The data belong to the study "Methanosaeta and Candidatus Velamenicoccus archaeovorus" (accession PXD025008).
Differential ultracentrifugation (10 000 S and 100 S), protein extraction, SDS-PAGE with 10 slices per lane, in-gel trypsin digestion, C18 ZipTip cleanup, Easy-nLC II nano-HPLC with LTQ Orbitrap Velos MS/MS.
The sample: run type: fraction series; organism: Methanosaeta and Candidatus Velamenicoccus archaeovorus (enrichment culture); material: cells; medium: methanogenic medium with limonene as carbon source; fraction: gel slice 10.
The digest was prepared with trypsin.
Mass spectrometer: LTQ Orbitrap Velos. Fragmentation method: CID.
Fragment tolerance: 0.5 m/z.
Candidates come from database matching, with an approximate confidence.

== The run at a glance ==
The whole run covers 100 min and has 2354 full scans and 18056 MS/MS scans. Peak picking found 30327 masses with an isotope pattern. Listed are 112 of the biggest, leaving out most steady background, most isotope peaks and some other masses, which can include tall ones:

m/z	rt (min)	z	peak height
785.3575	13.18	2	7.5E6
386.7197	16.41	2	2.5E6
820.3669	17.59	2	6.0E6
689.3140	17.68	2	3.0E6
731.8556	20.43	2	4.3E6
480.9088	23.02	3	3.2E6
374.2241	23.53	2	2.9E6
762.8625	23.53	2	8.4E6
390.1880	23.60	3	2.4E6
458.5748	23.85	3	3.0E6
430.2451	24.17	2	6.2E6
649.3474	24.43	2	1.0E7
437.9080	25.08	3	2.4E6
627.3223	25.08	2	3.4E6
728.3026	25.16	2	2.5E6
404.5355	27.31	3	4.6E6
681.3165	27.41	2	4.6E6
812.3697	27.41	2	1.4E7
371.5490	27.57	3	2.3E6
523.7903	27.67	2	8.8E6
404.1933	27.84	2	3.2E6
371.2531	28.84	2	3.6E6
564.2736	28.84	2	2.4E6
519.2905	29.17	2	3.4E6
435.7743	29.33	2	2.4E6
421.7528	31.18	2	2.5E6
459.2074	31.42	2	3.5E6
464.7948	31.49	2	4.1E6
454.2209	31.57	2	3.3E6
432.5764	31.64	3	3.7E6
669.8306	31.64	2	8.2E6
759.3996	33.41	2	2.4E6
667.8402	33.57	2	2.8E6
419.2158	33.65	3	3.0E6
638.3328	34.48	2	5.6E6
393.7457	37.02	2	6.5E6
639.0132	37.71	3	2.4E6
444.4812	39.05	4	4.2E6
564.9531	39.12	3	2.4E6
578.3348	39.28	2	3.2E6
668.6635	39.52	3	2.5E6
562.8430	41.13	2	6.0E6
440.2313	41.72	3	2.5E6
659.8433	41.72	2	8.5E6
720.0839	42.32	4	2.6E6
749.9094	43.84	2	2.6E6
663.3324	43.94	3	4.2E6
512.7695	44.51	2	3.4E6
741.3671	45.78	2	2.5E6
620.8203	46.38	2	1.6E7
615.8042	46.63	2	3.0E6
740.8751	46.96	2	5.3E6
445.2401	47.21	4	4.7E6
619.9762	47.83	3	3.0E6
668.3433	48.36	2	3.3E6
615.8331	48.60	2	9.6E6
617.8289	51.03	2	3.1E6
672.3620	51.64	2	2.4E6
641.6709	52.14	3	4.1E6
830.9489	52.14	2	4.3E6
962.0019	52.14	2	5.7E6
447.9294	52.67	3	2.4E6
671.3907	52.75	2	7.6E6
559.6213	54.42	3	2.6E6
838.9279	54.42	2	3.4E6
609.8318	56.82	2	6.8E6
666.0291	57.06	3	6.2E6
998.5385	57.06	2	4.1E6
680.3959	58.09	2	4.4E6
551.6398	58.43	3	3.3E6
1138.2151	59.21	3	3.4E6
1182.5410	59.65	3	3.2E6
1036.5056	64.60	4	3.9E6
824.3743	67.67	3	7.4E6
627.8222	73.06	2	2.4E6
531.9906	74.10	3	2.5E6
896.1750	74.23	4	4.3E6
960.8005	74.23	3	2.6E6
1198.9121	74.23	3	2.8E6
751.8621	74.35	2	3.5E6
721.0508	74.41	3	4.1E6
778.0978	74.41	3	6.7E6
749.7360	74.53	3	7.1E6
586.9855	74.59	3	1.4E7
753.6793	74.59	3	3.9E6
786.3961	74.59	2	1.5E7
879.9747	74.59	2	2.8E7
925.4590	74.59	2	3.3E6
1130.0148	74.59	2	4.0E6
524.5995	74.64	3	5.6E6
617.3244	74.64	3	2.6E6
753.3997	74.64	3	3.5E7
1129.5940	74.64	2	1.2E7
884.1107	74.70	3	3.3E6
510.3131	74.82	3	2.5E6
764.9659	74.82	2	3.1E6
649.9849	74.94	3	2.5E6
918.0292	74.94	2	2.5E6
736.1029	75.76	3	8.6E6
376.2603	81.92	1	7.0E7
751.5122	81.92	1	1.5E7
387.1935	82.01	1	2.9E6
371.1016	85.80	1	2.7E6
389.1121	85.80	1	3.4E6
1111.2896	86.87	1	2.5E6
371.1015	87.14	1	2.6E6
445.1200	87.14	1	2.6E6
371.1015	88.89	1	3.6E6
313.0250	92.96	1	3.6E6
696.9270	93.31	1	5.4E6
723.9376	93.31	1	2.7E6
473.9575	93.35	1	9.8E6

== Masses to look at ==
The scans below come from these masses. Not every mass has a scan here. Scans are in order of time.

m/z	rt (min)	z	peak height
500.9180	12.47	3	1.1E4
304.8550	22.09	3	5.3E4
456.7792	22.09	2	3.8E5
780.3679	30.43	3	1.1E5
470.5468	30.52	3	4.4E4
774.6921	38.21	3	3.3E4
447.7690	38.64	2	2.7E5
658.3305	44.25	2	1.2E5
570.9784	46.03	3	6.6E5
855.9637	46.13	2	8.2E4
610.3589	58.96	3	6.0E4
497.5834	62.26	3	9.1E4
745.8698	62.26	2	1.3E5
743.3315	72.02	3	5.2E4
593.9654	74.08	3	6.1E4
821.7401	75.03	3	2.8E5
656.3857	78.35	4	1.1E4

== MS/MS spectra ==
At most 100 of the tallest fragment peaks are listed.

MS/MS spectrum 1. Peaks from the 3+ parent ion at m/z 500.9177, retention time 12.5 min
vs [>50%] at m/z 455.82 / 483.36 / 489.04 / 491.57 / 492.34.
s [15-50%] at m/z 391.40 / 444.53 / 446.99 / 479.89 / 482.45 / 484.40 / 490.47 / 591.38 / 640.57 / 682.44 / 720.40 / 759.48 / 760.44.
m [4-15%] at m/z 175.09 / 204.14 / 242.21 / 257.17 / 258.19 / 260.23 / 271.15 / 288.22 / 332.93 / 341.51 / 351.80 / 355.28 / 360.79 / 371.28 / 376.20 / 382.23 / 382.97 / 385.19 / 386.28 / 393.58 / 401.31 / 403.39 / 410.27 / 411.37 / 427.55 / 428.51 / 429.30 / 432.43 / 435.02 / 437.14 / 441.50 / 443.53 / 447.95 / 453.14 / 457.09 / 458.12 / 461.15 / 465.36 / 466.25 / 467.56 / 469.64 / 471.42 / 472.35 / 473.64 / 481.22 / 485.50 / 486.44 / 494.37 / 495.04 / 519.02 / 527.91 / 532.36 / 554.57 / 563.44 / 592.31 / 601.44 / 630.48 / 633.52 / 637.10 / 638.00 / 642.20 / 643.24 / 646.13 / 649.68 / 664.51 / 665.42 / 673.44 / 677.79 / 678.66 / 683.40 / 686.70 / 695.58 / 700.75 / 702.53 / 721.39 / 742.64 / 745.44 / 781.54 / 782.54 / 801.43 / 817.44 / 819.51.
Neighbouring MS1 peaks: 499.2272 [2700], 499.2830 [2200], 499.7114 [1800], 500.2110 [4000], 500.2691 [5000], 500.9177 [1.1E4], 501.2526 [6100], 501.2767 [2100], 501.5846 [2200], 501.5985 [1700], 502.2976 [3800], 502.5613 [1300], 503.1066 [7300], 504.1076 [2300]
Sequence: QARPSAAVESGAGDGK
P(correct): 0.99
Assignments: y2 = 204.14 | y4 = 376.20 | b8 2+ = 391.40 | y9-H2O 2+ = 401.31 | y9 2+ = 410.27 | b9-H2O 2+ = 446.99 | b9 2+ = 455.82 | y11 2+ = 481.22 | b10-H2O 2+ = 490.47 | b12 2+ = 563.44 | y7 = 591.38 | y7 M+1 = 592.31 | b14-H2O 2+ = 640.57 | b14 2+ = 649.68 | b7-NH3 = 665.42 | b7 = 682.44 | b7 M+1 = 683.40 | y8 = 720.40 | y8 M+1 = 721.39 | b8 = 781.54 | b8 M+1 = 782.54 | y9 = 819.51

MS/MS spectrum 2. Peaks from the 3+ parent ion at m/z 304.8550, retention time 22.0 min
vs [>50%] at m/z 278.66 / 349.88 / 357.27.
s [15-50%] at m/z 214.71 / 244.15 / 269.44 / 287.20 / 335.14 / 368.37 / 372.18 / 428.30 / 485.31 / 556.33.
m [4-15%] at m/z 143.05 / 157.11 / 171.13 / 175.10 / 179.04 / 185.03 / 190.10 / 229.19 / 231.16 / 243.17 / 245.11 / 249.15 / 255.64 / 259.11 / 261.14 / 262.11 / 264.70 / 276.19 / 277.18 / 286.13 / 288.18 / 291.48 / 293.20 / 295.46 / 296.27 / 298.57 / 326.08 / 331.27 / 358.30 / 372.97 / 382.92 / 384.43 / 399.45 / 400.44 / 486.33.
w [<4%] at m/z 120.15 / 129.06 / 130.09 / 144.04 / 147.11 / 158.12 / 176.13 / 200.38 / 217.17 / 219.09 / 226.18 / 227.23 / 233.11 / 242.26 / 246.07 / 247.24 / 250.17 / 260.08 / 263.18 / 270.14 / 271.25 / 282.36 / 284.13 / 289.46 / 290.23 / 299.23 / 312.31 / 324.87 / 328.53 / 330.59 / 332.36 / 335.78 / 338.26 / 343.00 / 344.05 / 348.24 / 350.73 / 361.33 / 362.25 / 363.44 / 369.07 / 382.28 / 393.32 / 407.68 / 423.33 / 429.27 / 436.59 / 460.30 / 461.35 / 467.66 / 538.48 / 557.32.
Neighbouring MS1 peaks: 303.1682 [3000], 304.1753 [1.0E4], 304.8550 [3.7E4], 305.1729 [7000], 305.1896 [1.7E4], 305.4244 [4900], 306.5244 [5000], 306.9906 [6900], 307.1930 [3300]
Sequence: KGADLALPK
P(correct): 0.99
Assignments: y1 = 147.11 | y4 2+ = 214.71 | a3 = 229.19 | y2 = 244.15 | b6 2+ = 278.66 | b7 2+ = 335.14 | y3 = 357.27 | y3 M+1 = 358.30 | b4 = 372.18 | y4 = 428.30 | y4 M+1 = 429.27 | b5 = 485.31 | b5 M+1 = 486.33 | b6 = 556.33 | b6 M+1 = 557.32

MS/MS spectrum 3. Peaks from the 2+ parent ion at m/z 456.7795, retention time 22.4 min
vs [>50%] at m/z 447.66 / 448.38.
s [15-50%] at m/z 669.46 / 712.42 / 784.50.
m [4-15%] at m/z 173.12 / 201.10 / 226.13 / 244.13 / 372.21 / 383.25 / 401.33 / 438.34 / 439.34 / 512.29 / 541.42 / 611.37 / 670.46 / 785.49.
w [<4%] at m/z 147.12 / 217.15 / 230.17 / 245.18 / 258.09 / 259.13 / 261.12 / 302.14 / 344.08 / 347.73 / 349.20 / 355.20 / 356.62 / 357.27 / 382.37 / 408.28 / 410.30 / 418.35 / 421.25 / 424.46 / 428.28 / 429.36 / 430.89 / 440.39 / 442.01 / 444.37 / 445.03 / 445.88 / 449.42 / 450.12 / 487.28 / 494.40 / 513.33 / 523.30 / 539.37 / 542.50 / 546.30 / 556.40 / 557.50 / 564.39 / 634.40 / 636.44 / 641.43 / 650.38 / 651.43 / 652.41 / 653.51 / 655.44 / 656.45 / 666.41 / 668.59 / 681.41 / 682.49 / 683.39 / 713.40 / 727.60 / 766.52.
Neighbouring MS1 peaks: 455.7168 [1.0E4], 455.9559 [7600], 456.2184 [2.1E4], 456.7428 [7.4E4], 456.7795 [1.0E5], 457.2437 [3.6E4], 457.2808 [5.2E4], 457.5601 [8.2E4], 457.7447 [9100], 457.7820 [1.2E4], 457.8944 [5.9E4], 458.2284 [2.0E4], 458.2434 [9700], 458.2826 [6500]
Same neutral mass as scan 2, in a different charge state and at about the same time. Shared peaks include that scan's b4, b6, y2, y3 and y4.
Sequence: KGADLALPK
P(correct): 0.99
Assignments: y2-H2O = 226.13 | y2 = 244.13 | y3 = 357.27 | b4 = 372.21 | y4 = 428.28 | precursor-H2O 2+ = 447.66 | y5 = 541.42 | y5 M+1 = 542.50 | b6 = 556.40 | b6 M+1 = 557.50 | b7-H2O = 651.43 | b7-NH3 = 652.41 | b7-NH3 M+1 = 653.51 | b7 = 669.46 | b7 M+1 = 670.46 | y7 = 727.60 | y8 = 784.50 | y8 M+1 = 785.49

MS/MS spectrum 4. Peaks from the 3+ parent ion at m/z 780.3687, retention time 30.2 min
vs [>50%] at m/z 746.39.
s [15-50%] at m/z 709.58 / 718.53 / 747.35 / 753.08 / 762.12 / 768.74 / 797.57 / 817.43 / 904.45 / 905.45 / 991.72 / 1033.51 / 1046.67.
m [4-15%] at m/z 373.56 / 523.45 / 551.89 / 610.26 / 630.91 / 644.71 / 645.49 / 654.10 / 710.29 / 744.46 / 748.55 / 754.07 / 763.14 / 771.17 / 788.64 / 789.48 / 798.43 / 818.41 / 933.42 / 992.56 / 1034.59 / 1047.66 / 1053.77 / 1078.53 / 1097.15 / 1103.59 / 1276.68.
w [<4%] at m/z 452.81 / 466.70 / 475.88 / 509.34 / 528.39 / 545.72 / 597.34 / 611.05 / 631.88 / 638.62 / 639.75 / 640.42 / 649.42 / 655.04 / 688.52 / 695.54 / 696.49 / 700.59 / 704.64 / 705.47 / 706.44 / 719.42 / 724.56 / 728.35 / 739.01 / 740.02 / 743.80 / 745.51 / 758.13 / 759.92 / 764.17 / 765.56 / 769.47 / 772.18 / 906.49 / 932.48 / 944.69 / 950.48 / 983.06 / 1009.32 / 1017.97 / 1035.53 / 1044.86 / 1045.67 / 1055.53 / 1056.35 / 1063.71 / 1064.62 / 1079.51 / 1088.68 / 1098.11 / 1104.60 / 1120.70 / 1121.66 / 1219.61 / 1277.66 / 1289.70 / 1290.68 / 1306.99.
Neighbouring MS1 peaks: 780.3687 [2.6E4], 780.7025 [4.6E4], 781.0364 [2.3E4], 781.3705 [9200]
Sequence: QTQPAGHTEIGWESAPSQEASK
P(correct): 0.99
Assignments: y11 2+ = 610.26 | y6 = 649.42 | b12 2+ = 654.10 | y13 2+ = 695.54 | b13-H2O 2+ = 709.58 | b13 2+ = 718.53 | y7-H2O = 728.35 | y7 = 746.39 | y7 M+1 = 747.35 | b14-H2O 2+ = 753.08 | y14 2+ = 759.92 | b14 2+ = 762.12 | b15-H2O 2+ = 788.64 | b15 2+ = 797.57 | y8 = 817.43 | y8 M+1 = 818.41 | y9 = 904.45 | y9 M+1 = 905.45 | b9 = 950.48 | y19 2+ = 991.72 | y10 = 1033.51 | y10 M+1 = 1034.59 | y20-H2O 2+ or b10-NH3 = 1046.67 | y20 2+ = 1055.53 | b11-NH3 = 1103.59 | b11-NH3 M+1 = 1104.60 | b11 = 1120.70 | y11 = 1219.61 | y12 = 1276.68 | y12 M+1 = 1277.66

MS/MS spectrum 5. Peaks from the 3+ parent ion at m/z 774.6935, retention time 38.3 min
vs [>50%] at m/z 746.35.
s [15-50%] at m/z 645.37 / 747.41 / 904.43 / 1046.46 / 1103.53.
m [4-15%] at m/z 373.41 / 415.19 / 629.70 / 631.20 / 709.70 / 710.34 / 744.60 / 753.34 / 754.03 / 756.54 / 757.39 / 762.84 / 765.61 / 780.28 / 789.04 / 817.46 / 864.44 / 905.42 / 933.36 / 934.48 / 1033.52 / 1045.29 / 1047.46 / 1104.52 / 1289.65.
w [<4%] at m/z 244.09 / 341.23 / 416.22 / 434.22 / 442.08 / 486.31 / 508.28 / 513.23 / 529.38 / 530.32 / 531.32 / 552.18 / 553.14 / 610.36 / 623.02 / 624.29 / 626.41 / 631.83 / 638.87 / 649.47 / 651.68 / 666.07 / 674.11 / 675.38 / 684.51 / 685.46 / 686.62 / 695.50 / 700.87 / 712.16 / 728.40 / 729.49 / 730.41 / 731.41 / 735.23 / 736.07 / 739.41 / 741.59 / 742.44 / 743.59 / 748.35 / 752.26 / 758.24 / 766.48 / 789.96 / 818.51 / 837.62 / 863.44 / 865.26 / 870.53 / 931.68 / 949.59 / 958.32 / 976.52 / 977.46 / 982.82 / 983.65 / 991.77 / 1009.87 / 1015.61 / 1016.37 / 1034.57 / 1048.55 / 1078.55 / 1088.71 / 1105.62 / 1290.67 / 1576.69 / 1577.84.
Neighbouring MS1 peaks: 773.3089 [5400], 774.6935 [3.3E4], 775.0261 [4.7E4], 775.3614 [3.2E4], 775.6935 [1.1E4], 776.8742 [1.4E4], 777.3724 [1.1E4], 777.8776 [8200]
Compared with scan 4, the neutral mass is about 17.03 Da lighter. Recurring here: that scan's y7, y8, y9, y10, y11 2+ and y13 2+. Moved by the same mass, divided by the ion's charge: scan 4's b9 to 933.36, b11 to 1103.53, b12 2+ to 645.37, b14 2+ to 753.34, b15 2+ to 789.04.
Sequence: [-17.0265]-QTQPAGHTEIGWESAPSQEASK
P(correct): 0.99
Assignments: b11 2+ = 552.18 | y11 2+ = 610.36 | y12 2+ = 638.87 | b12 2+ = 645.37 | y13 2+ = 695.50 | b13-H2O 2+ = 700.87 | y7 = 746.35 | y7 M+1 = 747.41 | b14 2+ = 753.34 | b15 2+ = 789.04 | y8 = 817.46 | y8 M+1 = 818.51 | y9 = 904.43 | b9 = 933.36 | b9 M+1 = 934.48 | y10 = 1033.52 | y10 M+1 = 1034.57 | b10 = 1046.46 | b10 M+1 = 1047.46 | b21 2+ = 1088.71 | b11 = 1103.53 | b11 M+1 = 1104.52 | b12 = 1289.65 | b12 M+1 = 1290.67 | b15 = 1576.69 | b15 M+1 = 1577.84

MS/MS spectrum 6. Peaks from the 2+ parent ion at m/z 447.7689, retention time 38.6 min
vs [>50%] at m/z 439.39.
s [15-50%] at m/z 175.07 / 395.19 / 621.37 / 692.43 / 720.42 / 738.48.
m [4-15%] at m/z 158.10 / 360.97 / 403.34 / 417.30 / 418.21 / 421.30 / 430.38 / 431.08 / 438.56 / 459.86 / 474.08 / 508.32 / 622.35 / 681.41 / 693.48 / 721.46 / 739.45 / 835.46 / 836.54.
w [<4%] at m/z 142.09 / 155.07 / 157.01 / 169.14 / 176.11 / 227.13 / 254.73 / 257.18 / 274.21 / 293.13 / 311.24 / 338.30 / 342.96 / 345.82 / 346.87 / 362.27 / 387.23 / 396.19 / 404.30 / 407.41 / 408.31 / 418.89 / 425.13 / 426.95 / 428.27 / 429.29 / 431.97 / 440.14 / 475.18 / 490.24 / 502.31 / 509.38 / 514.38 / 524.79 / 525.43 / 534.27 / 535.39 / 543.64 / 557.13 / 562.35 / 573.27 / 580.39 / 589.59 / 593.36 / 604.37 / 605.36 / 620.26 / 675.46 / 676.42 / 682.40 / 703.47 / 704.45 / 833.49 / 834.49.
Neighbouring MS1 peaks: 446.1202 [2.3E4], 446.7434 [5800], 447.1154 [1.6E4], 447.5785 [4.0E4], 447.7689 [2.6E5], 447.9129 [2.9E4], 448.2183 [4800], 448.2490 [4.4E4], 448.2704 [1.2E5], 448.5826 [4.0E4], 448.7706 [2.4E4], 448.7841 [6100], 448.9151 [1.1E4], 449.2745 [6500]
Sequence: RGFLFVR
P(correct): 0.99
Assignments: y1-H2O = 157.01 | y1-NH3 = 158.10 | y1 = 175.07 | y2-NH3 = 257.18 | y3-H2O = 403.34 | y3 = 421.30 | precursor-H2O 2+ = 438.56 | y4 = 534.27 | y4 M+1 = 535.39 | a5 = 593.36 | b5-NH3 = 604.37 | b5-NH3 M+1 = 605.36 | b5 = 621.37 | b5 M+1 = 622.35 | y5 = 681.41 | y5 M+1 = 682.40 | a6 = 692.43 | b6-NH3 = 703.47 | b6-NH3 M+1 = 704.45 | b6 = 720.42 | b6 M+1 = 721.46 | y6 = 738.48 | y6 M+1 = 739.45

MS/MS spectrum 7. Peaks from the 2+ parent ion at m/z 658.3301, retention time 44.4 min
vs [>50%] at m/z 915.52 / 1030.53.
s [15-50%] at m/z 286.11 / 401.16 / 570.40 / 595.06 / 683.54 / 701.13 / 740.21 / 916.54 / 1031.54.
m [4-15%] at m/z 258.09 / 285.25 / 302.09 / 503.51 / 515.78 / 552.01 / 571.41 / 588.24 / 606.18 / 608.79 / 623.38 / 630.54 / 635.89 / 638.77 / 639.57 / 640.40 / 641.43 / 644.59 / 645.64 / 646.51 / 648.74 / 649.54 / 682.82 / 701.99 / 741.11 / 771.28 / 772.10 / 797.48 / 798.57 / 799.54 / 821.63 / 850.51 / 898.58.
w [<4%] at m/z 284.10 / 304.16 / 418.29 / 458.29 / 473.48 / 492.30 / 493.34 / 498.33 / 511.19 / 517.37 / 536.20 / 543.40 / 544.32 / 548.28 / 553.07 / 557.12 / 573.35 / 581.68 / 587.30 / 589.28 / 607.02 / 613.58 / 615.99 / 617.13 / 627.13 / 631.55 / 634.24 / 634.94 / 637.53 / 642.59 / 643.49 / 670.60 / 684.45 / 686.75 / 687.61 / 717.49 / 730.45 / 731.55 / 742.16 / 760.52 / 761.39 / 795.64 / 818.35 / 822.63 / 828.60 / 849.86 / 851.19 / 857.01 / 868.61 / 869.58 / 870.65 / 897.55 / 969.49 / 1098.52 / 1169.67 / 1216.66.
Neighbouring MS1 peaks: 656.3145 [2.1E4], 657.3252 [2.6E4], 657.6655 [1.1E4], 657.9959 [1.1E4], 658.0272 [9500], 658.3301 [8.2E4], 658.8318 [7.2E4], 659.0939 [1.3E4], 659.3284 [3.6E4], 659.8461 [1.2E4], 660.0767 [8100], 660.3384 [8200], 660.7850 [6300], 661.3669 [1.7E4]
Sequence: VWDPTAEVAEAK
P(correct): 0.99
Assignments: a2 = 258.09 | b2 = 286.11 | b3 = 401.16 | y4 = 418.29 | b4 = 498.33 | y10 2+ = 515.78 | y5 = 517.37 | y6 = 646.51 | precursor-H2O 2+ = 649.54 | y7 = 717.49 | y8 = 818.35 | y9-H2O = 897.55 | y9 = 915.52 | y9 M+1 = 916.54 | b9 = 969.49 | y10 = 1030.53 | y10 M+1 = 1031.54 | b10 = 1098.52 | b11 = 1169.67 | y11 = 1216.66

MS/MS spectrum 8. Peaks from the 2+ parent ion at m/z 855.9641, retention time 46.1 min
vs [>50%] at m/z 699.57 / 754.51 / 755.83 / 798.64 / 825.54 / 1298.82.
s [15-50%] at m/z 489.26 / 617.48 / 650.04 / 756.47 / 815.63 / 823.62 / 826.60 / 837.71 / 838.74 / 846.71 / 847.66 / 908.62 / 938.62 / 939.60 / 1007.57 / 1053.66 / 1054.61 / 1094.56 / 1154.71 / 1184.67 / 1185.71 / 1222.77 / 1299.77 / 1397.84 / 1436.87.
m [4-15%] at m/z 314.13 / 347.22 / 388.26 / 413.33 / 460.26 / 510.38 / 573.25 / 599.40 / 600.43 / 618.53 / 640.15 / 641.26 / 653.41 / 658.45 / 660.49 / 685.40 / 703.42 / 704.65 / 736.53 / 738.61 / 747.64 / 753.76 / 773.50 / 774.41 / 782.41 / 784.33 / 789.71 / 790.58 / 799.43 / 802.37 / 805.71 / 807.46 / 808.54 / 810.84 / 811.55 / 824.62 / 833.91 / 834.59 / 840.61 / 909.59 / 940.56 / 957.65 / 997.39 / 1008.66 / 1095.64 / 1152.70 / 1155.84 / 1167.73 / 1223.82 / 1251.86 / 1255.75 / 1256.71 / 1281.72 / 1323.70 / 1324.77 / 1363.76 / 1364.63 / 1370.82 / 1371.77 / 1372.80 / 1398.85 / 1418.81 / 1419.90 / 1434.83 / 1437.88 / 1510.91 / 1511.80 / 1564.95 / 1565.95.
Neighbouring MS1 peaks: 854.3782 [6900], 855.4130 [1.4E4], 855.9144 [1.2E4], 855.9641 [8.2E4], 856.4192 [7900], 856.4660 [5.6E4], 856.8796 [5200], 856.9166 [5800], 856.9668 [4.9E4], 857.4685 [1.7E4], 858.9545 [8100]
Sequence: TVIVNMDLAHQTLQK
P(correct): 0.99
Assignments: y3 = 388.26 | b4 = 413.33 | y4 = 489.26 | b5-NH3 = 510.38 | y5-H2O = 599.40 | y5-NH3 = 600.43 | y5 = 617.48 | y5 M+1 = 618.53 | y11 2+ = 650.04 | b6 = 658.45 | y12 2+ = 699.57 | y6-H2O = 736.53 | y6 = 754.51 | y13 2+ = 755.83 | b7 = 773.50 | b7 M+1 = 774.41 | y14 2+ = 805.71 | y7 = 825.54 | y7 M+1 = 826.60 | precursor-H2O 2+ = 846.71 | y8 = 938.62 | b9 = 957.65 | y9 = 1053.66 | y9 M+1 = 1054.61 | b10 = 1094.56 | b10 M+1 = 1095.64 | y10-NH3 = 1167.73 | y10 = 1184.67 | y10 M+1 = 1185.71 | b11 = 1222.77 | b11 M+1 = 1223.82 | y11-NH3 = 1281.72 | y11 = 1298.82 | y11 M+1 = 1299.77 | b12 = 1323.70 | b12 M+1 = 1324.77 | y12 = 1397.84 | y12 M+1 = 1398.85 | b13-H2O = 1418.81 | b13-NH3 = 1419.90 | b13 = 1436.87 | b13 M+1 = 1437.88 | y13 = 1510.91 | y13 M+1 = 1511.80 | b14 = 1564.95 | b14 M+1 = 1565.95

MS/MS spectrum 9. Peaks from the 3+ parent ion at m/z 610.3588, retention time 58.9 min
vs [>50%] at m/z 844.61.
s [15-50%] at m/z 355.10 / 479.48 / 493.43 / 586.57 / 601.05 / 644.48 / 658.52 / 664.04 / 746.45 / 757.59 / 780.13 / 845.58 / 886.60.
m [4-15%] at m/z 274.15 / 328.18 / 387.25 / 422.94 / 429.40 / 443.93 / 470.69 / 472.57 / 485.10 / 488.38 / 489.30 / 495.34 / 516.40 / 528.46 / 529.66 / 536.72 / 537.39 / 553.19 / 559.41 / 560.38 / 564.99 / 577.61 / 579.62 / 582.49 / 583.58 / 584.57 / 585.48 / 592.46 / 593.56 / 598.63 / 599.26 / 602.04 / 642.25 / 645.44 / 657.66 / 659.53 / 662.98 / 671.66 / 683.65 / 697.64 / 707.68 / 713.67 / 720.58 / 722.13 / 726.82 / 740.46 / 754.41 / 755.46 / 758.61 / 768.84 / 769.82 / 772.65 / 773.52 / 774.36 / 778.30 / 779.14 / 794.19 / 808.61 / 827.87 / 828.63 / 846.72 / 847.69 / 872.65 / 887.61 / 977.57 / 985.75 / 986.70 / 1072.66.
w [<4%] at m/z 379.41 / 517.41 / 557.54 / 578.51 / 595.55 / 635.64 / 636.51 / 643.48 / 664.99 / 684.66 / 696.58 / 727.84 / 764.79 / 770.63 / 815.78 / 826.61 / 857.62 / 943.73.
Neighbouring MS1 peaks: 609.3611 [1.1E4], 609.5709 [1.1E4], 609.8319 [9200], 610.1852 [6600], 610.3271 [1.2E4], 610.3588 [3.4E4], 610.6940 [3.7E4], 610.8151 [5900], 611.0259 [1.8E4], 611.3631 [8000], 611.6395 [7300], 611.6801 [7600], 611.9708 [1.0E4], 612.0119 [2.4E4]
Sequence: FKVIAVNNVSLQELVR
P(correct): 0.99
Assignments: y7 2+ = 422.94 | b8 2+ = 443.93 | b4 = 488.38 | b4 M+1 = 489.30 | b9 2+ = 493.43 | y4 = 516.40 | y4 M+1 = 517.41 | b5 = 559.41 | b11-H2O 2+ = 584.57 | y10 2+ = 586.57 | b11 2+ = 593.56 | y5 = 644.48 | y5 M+1 = 645.44 | b12 2+ = 657.66 | b6 = 658.52 | b6 M+1 = 659.53 | b13 2+ = 722.13 | y6 = 757.59 | y6 M+1 = 758.61 | b7 = 772.65 | y7-H2O = 826.61 | y7 = 844.61 | y7 M+1 = 845.58 | b8 = 886.60 | b8 M+1 = 887.61 | y8 = 943.73 | b9 = 985.75 | b9 M+1 = 986.70 | b10 = 1072.66

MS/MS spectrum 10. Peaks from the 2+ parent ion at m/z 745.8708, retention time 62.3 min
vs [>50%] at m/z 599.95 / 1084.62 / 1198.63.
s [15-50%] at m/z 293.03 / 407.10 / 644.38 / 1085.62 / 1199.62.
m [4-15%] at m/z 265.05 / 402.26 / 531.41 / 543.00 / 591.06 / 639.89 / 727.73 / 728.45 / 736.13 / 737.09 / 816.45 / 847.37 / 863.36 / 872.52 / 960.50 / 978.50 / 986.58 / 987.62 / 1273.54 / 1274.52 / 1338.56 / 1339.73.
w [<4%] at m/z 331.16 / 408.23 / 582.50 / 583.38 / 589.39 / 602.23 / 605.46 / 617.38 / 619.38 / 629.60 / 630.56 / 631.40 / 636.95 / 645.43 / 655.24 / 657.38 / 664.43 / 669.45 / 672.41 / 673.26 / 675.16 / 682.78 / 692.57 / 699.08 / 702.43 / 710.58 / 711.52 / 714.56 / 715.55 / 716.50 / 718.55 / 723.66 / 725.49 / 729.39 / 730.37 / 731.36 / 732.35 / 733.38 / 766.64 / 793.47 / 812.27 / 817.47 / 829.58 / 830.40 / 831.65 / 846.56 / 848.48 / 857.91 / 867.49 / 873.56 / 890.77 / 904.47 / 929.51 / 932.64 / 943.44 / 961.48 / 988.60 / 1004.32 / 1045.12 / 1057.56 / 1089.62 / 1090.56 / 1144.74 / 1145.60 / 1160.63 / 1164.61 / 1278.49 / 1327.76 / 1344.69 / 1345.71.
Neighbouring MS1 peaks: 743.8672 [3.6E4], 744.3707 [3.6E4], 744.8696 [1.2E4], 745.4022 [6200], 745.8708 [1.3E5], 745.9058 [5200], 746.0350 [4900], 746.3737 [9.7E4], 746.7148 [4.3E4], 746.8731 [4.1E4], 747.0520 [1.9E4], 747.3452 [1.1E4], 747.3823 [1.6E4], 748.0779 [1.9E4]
Sequence: YENPDEVLEAIAK
P(correct): 0.99
Assignments: a2 = 265.05 | b2 = 293.03 | y3 = 331.16 | y4 = 402.26 | b3 = 407.10 | b3 M+1 = 408.23 | y5 = 531.41 | y10 2+ = 543.00 | y11-H2O 2+ or a5 = 591.06 | y11 2+ = 599.95 | b5-NH3 = 602.23 | b5 = 619.38 | y6 = 644.38 | y6 M+1 = 645.43 | y7-H2O = 725.49 | b6-H2O = 730.37 | b6-NH3 = 731.36 | b7-NH3 = 830.40 | b7 = 847.37 | b7 M+1 = 848.48 | y8 = 872.52 | y8 M+1 = 873.56 | b8-NH3 = 943.44 | b8 = 960.50 | b8 M+1 = 961.48 | y9 = 987.62 | y9 M+1 = 988.60 | y10 = 1084.62 | y10 M+1 = 1085.62 | b9 = 1089.62 | b9 M+1 = 1090.56 | b10 = 1160.63 | y11 = 1198.63 | y11 M+1 = 1199.62 | b11 = 1273.54 | b11 M+1 = 1274.52

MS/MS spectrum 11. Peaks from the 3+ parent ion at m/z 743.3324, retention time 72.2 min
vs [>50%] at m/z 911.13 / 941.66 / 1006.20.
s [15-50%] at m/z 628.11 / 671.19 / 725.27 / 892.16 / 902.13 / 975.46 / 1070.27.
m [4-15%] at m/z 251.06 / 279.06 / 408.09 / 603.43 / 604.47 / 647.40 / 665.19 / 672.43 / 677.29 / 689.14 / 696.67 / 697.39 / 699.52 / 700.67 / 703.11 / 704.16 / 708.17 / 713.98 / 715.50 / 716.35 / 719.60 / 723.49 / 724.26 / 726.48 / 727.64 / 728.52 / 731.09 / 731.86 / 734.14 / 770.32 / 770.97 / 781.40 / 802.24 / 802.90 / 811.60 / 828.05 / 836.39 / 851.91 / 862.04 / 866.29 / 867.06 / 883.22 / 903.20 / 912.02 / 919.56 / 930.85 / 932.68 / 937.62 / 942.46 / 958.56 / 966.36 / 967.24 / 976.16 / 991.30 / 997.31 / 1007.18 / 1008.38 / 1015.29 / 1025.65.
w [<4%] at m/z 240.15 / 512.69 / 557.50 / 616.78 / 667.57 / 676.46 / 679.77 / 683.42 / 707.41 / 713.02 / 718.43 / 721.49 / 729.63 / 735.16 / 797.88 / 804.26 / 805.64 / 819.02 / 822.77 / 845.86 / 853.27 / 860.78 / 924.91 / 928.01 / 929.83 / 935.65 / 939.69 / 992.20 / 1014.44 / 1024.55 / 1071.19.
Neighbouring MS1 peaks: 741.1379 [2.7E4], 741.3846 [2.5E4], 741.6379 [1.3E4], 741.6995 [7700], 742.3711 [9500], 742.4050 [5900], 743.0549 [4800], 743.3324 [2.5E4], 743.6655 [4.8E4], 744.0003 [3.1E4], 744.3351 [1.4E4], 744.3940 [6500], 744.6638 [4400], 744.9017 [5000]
Sequence: DYEPLYHPDYVFDQVEQA
P(correct): 0.99
Assignments: a2 = 251.06 | b2 = 279.06 | b3 = 408.09 | y6-H2O = 671.19 | b11 2+ = 696.67 | b12 2+ = 770.32 | b6 = 781.40 | b13 2+ = 828.05 | y7 = 836.39 | b14 2+ = 892.16 | y15-H2O 2+ = 902.13 | y15 2+ = 911.13 | b15 2+ = 941.66 | y16 2+ = 975.46 | b16 2+ = 1006.20 | b8 = 1015.29 | b17 2+ = 1070.27

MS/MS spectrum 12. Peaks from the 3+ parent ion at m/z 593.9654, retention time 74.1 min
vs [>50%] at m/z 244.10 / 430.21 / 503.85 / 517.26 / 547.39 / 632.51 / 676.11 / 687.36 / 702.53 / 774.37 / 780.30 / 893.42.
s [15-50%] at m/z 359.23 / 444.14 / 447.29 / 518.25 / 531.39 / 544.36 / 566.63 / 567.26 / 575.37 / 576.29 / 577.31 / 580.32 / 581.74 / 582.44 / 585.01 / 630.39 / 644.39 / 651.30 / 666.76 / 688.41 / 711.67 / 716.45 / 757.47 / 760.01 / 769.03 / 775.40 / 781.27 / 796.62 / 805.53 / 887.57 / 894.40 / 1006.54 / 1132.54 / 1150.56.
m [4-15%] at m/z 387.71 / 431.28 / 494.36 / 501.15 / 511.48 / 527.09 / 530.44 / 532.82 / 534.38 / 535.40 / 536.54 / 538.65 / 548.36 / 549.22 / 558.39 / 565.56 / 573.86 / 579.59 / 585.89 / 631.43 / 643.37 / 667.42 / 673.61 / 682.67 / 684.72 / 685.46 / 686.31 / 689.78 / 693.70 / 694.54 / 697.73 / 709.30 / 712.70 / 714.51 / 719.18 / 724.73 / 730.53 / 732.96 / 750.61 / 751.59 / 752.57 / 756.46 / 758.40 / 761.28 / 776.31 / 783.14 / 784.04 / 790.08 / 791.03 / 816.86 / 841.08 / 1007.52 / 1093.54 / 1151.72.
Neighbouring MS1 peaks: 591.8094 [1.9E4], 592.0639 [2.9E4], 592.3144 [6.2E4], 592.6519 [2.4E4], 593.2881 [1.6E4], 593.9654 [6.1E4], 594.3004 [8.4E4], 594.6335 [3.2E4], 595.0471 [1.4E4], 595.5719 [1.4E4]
Sequence: VADMYAEILSGLSADPK
P(correct): 0.99
Assignments: y2 = 244.10 | y3 = 359.23 | y8 2+ = 387.71 | y4 = 430.21 | y4 M+1 = 431.28 | b8 2+ = 447.29 | b9 2+ = 503.85 | y5 = 517.26 | y5 M+1 = 518.25 | b10 2+ = 547.39 | y11 2+ = 565.56 | b5 = 580.32 | y6 = 630.39 | y6 M+1 = 631.43 | b12 2+ = 632.51 | b6 = 651.30 | b13 2+ = 676.11 | y7 = 687.36 | y7 M+1 = 688.41 | b14-H2O 2+ = 702.53 | b15-H2O 2+ = 760.01 | b15 2+ = 769.03 | y8 = 774.37 | y8 M+1 = 775.40 | b7 = 780.30 | b7 M+1 = 781.27 | y15 2+ = 805.53 | y16 2+ = 841.08 | y9 = 887.57 | b8 = 893.42 | b8 M+1 = 894.40 | b9 = 1006.54 | b9 M+1 = 1007.52 | b10 = 1093.54 | b11-H2O = 1132.54 | b11 = 1150.56 | b11 M+1 = 1151.72

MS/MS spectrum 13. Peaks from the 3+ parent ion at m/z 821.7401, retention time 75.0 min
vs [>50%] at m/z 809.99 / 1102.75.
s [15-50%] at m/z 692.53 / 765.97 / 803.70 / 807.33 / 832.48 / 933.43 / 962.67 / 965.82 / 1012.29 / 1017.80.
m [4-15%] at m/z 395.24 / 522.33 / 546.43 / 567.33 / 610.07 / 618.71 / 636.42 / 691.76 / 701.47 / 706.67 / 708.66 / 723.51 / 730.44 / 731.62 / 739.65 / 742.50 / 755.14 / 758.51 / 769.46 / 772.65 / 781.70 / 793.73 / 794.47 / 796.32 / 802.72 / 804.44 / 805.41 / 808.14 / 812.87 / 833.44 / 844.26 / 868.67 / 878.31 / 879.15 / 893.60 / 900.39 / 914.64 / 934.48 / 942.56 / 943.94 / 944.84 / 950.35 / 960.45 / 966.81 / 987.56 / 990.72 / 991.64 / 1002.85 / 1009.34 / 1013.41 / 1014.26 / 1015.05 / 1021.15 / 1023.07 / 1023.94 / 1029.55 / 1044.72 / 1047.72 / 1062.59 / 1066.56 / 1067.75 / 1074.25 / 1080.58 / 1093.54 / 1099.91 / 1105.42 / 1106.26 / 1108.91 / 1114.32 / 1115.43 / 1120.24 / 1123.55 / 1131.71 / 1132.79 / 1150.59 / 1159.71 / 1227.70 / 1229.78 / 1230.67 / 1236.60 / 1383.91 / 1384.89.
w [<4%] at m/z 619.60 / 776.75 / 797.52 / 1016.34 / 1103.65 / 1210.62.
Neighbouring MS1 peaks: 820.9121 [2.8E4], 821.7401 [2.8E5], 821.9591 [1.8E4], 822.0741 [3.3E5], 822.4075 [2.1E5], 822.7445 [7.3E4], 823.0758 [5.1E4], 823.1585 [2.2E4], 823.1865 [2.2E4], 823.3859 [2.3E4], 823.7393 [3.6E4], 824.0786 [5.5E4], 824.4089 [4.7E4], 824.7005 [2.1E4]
Sequence: FAGFVDTTQVGLFFTPVDEGSTK
P(correct): 0.90
Assignments: b5 = 522.33 | b12 2+ = 618.71 | b13 2+ = 692.53 | b14 2+ = 765.97 | b15-H2O 2+ = 807.33 | y15 2+ = 812.87 | y8 = 832.48 | y8 M+1 = 833.44 | b17 2+ = 914.64 | y9 = 933.43 | y9 M+1 = 934.48 | b9-NH3 = 950.35 | y18-H2O 2+ = 962.67 | y19 2+ = 1021.15 | b10 = 1066.56 | y10 = 1080.58 | b11 = 1123.55 | b12 = 1236.60

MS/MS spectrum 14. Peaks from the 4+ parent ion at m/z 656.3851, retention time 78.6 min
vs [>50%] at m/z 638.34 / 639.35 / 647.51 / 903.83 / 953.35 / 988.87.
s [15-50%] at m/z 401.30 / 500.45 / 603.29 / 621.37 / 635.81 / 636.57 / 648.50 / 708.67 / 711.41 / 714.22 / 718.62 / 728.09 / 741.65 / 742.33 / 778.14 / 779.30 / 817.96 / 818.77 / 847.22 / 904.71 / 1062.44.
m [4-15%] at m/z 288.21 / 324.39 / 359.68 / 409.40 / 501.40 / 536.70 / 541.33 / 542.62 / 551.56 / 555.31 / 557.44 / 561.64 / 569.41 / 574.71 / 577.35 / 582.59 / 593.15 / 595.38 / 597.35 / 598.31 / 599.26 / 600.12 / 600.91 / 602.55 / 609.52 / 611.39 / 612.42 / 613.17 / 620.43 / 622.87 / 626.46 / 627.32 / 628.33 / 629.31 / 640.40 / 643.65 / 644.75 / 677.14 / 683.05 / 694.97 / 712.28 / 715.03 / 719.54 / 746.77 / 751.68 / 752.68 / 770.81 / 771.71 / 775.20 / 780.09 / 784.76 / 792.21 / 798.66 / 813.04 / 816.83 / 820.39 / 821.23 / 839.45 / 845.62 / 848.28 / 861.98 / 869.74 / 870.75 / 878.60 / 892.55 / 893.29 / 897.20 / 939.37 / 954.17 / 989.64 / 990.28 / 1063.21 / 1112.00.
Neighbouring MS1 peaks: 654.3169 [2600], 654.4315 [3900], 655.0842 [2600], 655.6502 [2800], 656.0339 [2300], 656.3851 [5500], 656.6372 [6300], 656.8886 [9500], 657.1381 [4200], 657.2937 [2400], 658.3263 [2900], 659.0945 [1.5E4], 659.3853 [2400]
Sequence: VAEAAVIGKPDEVKGEVIVAFVILR
P(correct): 0.99
Assignments: y2 = 288.21 | y5 2+ = 324.39 | y3 = 401.30 | y4 = 500.45 | y4 M+1 = 501.40 | b6 = 541.33 | b19 3+ = 635.81 | y17 3+ = 638.34 | y5 = 647.51 | y5 M+1 = 648.50 | b21 3+ = 708.67 | b8 = 711.41 | b8 M+1 = 712.28 | y6 = 718.62 | y6 M+1 = 719.54 | y20 3+ = 728.09 | b22 3+ = 741.65 | y21 3+ = 751.68 | b9 = 839.45 | b17 2+ = 847.22 | y16 2+ = 892.55 | b18 2+ = 903.83 | b19 2+ = 953.35 | b20 2+ = 988.87 | b21 2+ = 1062.44

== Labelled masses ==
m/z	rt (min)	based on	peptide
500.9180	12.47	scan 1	QARPSAAVESGAGDGK
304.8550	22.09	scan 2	KGADLALPK
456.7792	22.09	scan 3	KGADLALPK
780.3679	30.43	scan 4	QTQPAGHTEIGWESAPSQEASK
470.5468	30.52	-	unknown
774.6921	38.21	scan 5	[-17.0265]-QTQPAGHTEIGWESAPSQEASK
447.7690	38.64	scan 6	RGFLFVR
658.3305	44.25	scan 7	VWDPTAEVAEAK
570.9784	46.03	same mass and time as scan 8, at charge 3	TVIVNMDLAHQTLQK
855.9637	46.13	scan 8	TVIVNMDLAHQTLQK
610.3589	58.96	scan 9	FKVIAVNNVSLQELVR
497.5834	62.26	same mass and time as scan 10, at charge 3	YENPDEVLEAIAK
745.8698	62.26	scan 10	YENPDEVLEAIAK
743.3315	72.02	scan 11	DYEPLYHPDYVFDQVEQA
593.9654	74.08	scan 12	VADMYAEILSGLSADPK
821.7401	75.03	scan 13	FAGFVDTTQVGLFFTPVDEGSTK
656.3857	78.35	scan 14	VAEAAVIGKPDEVKGEVIVAFVILR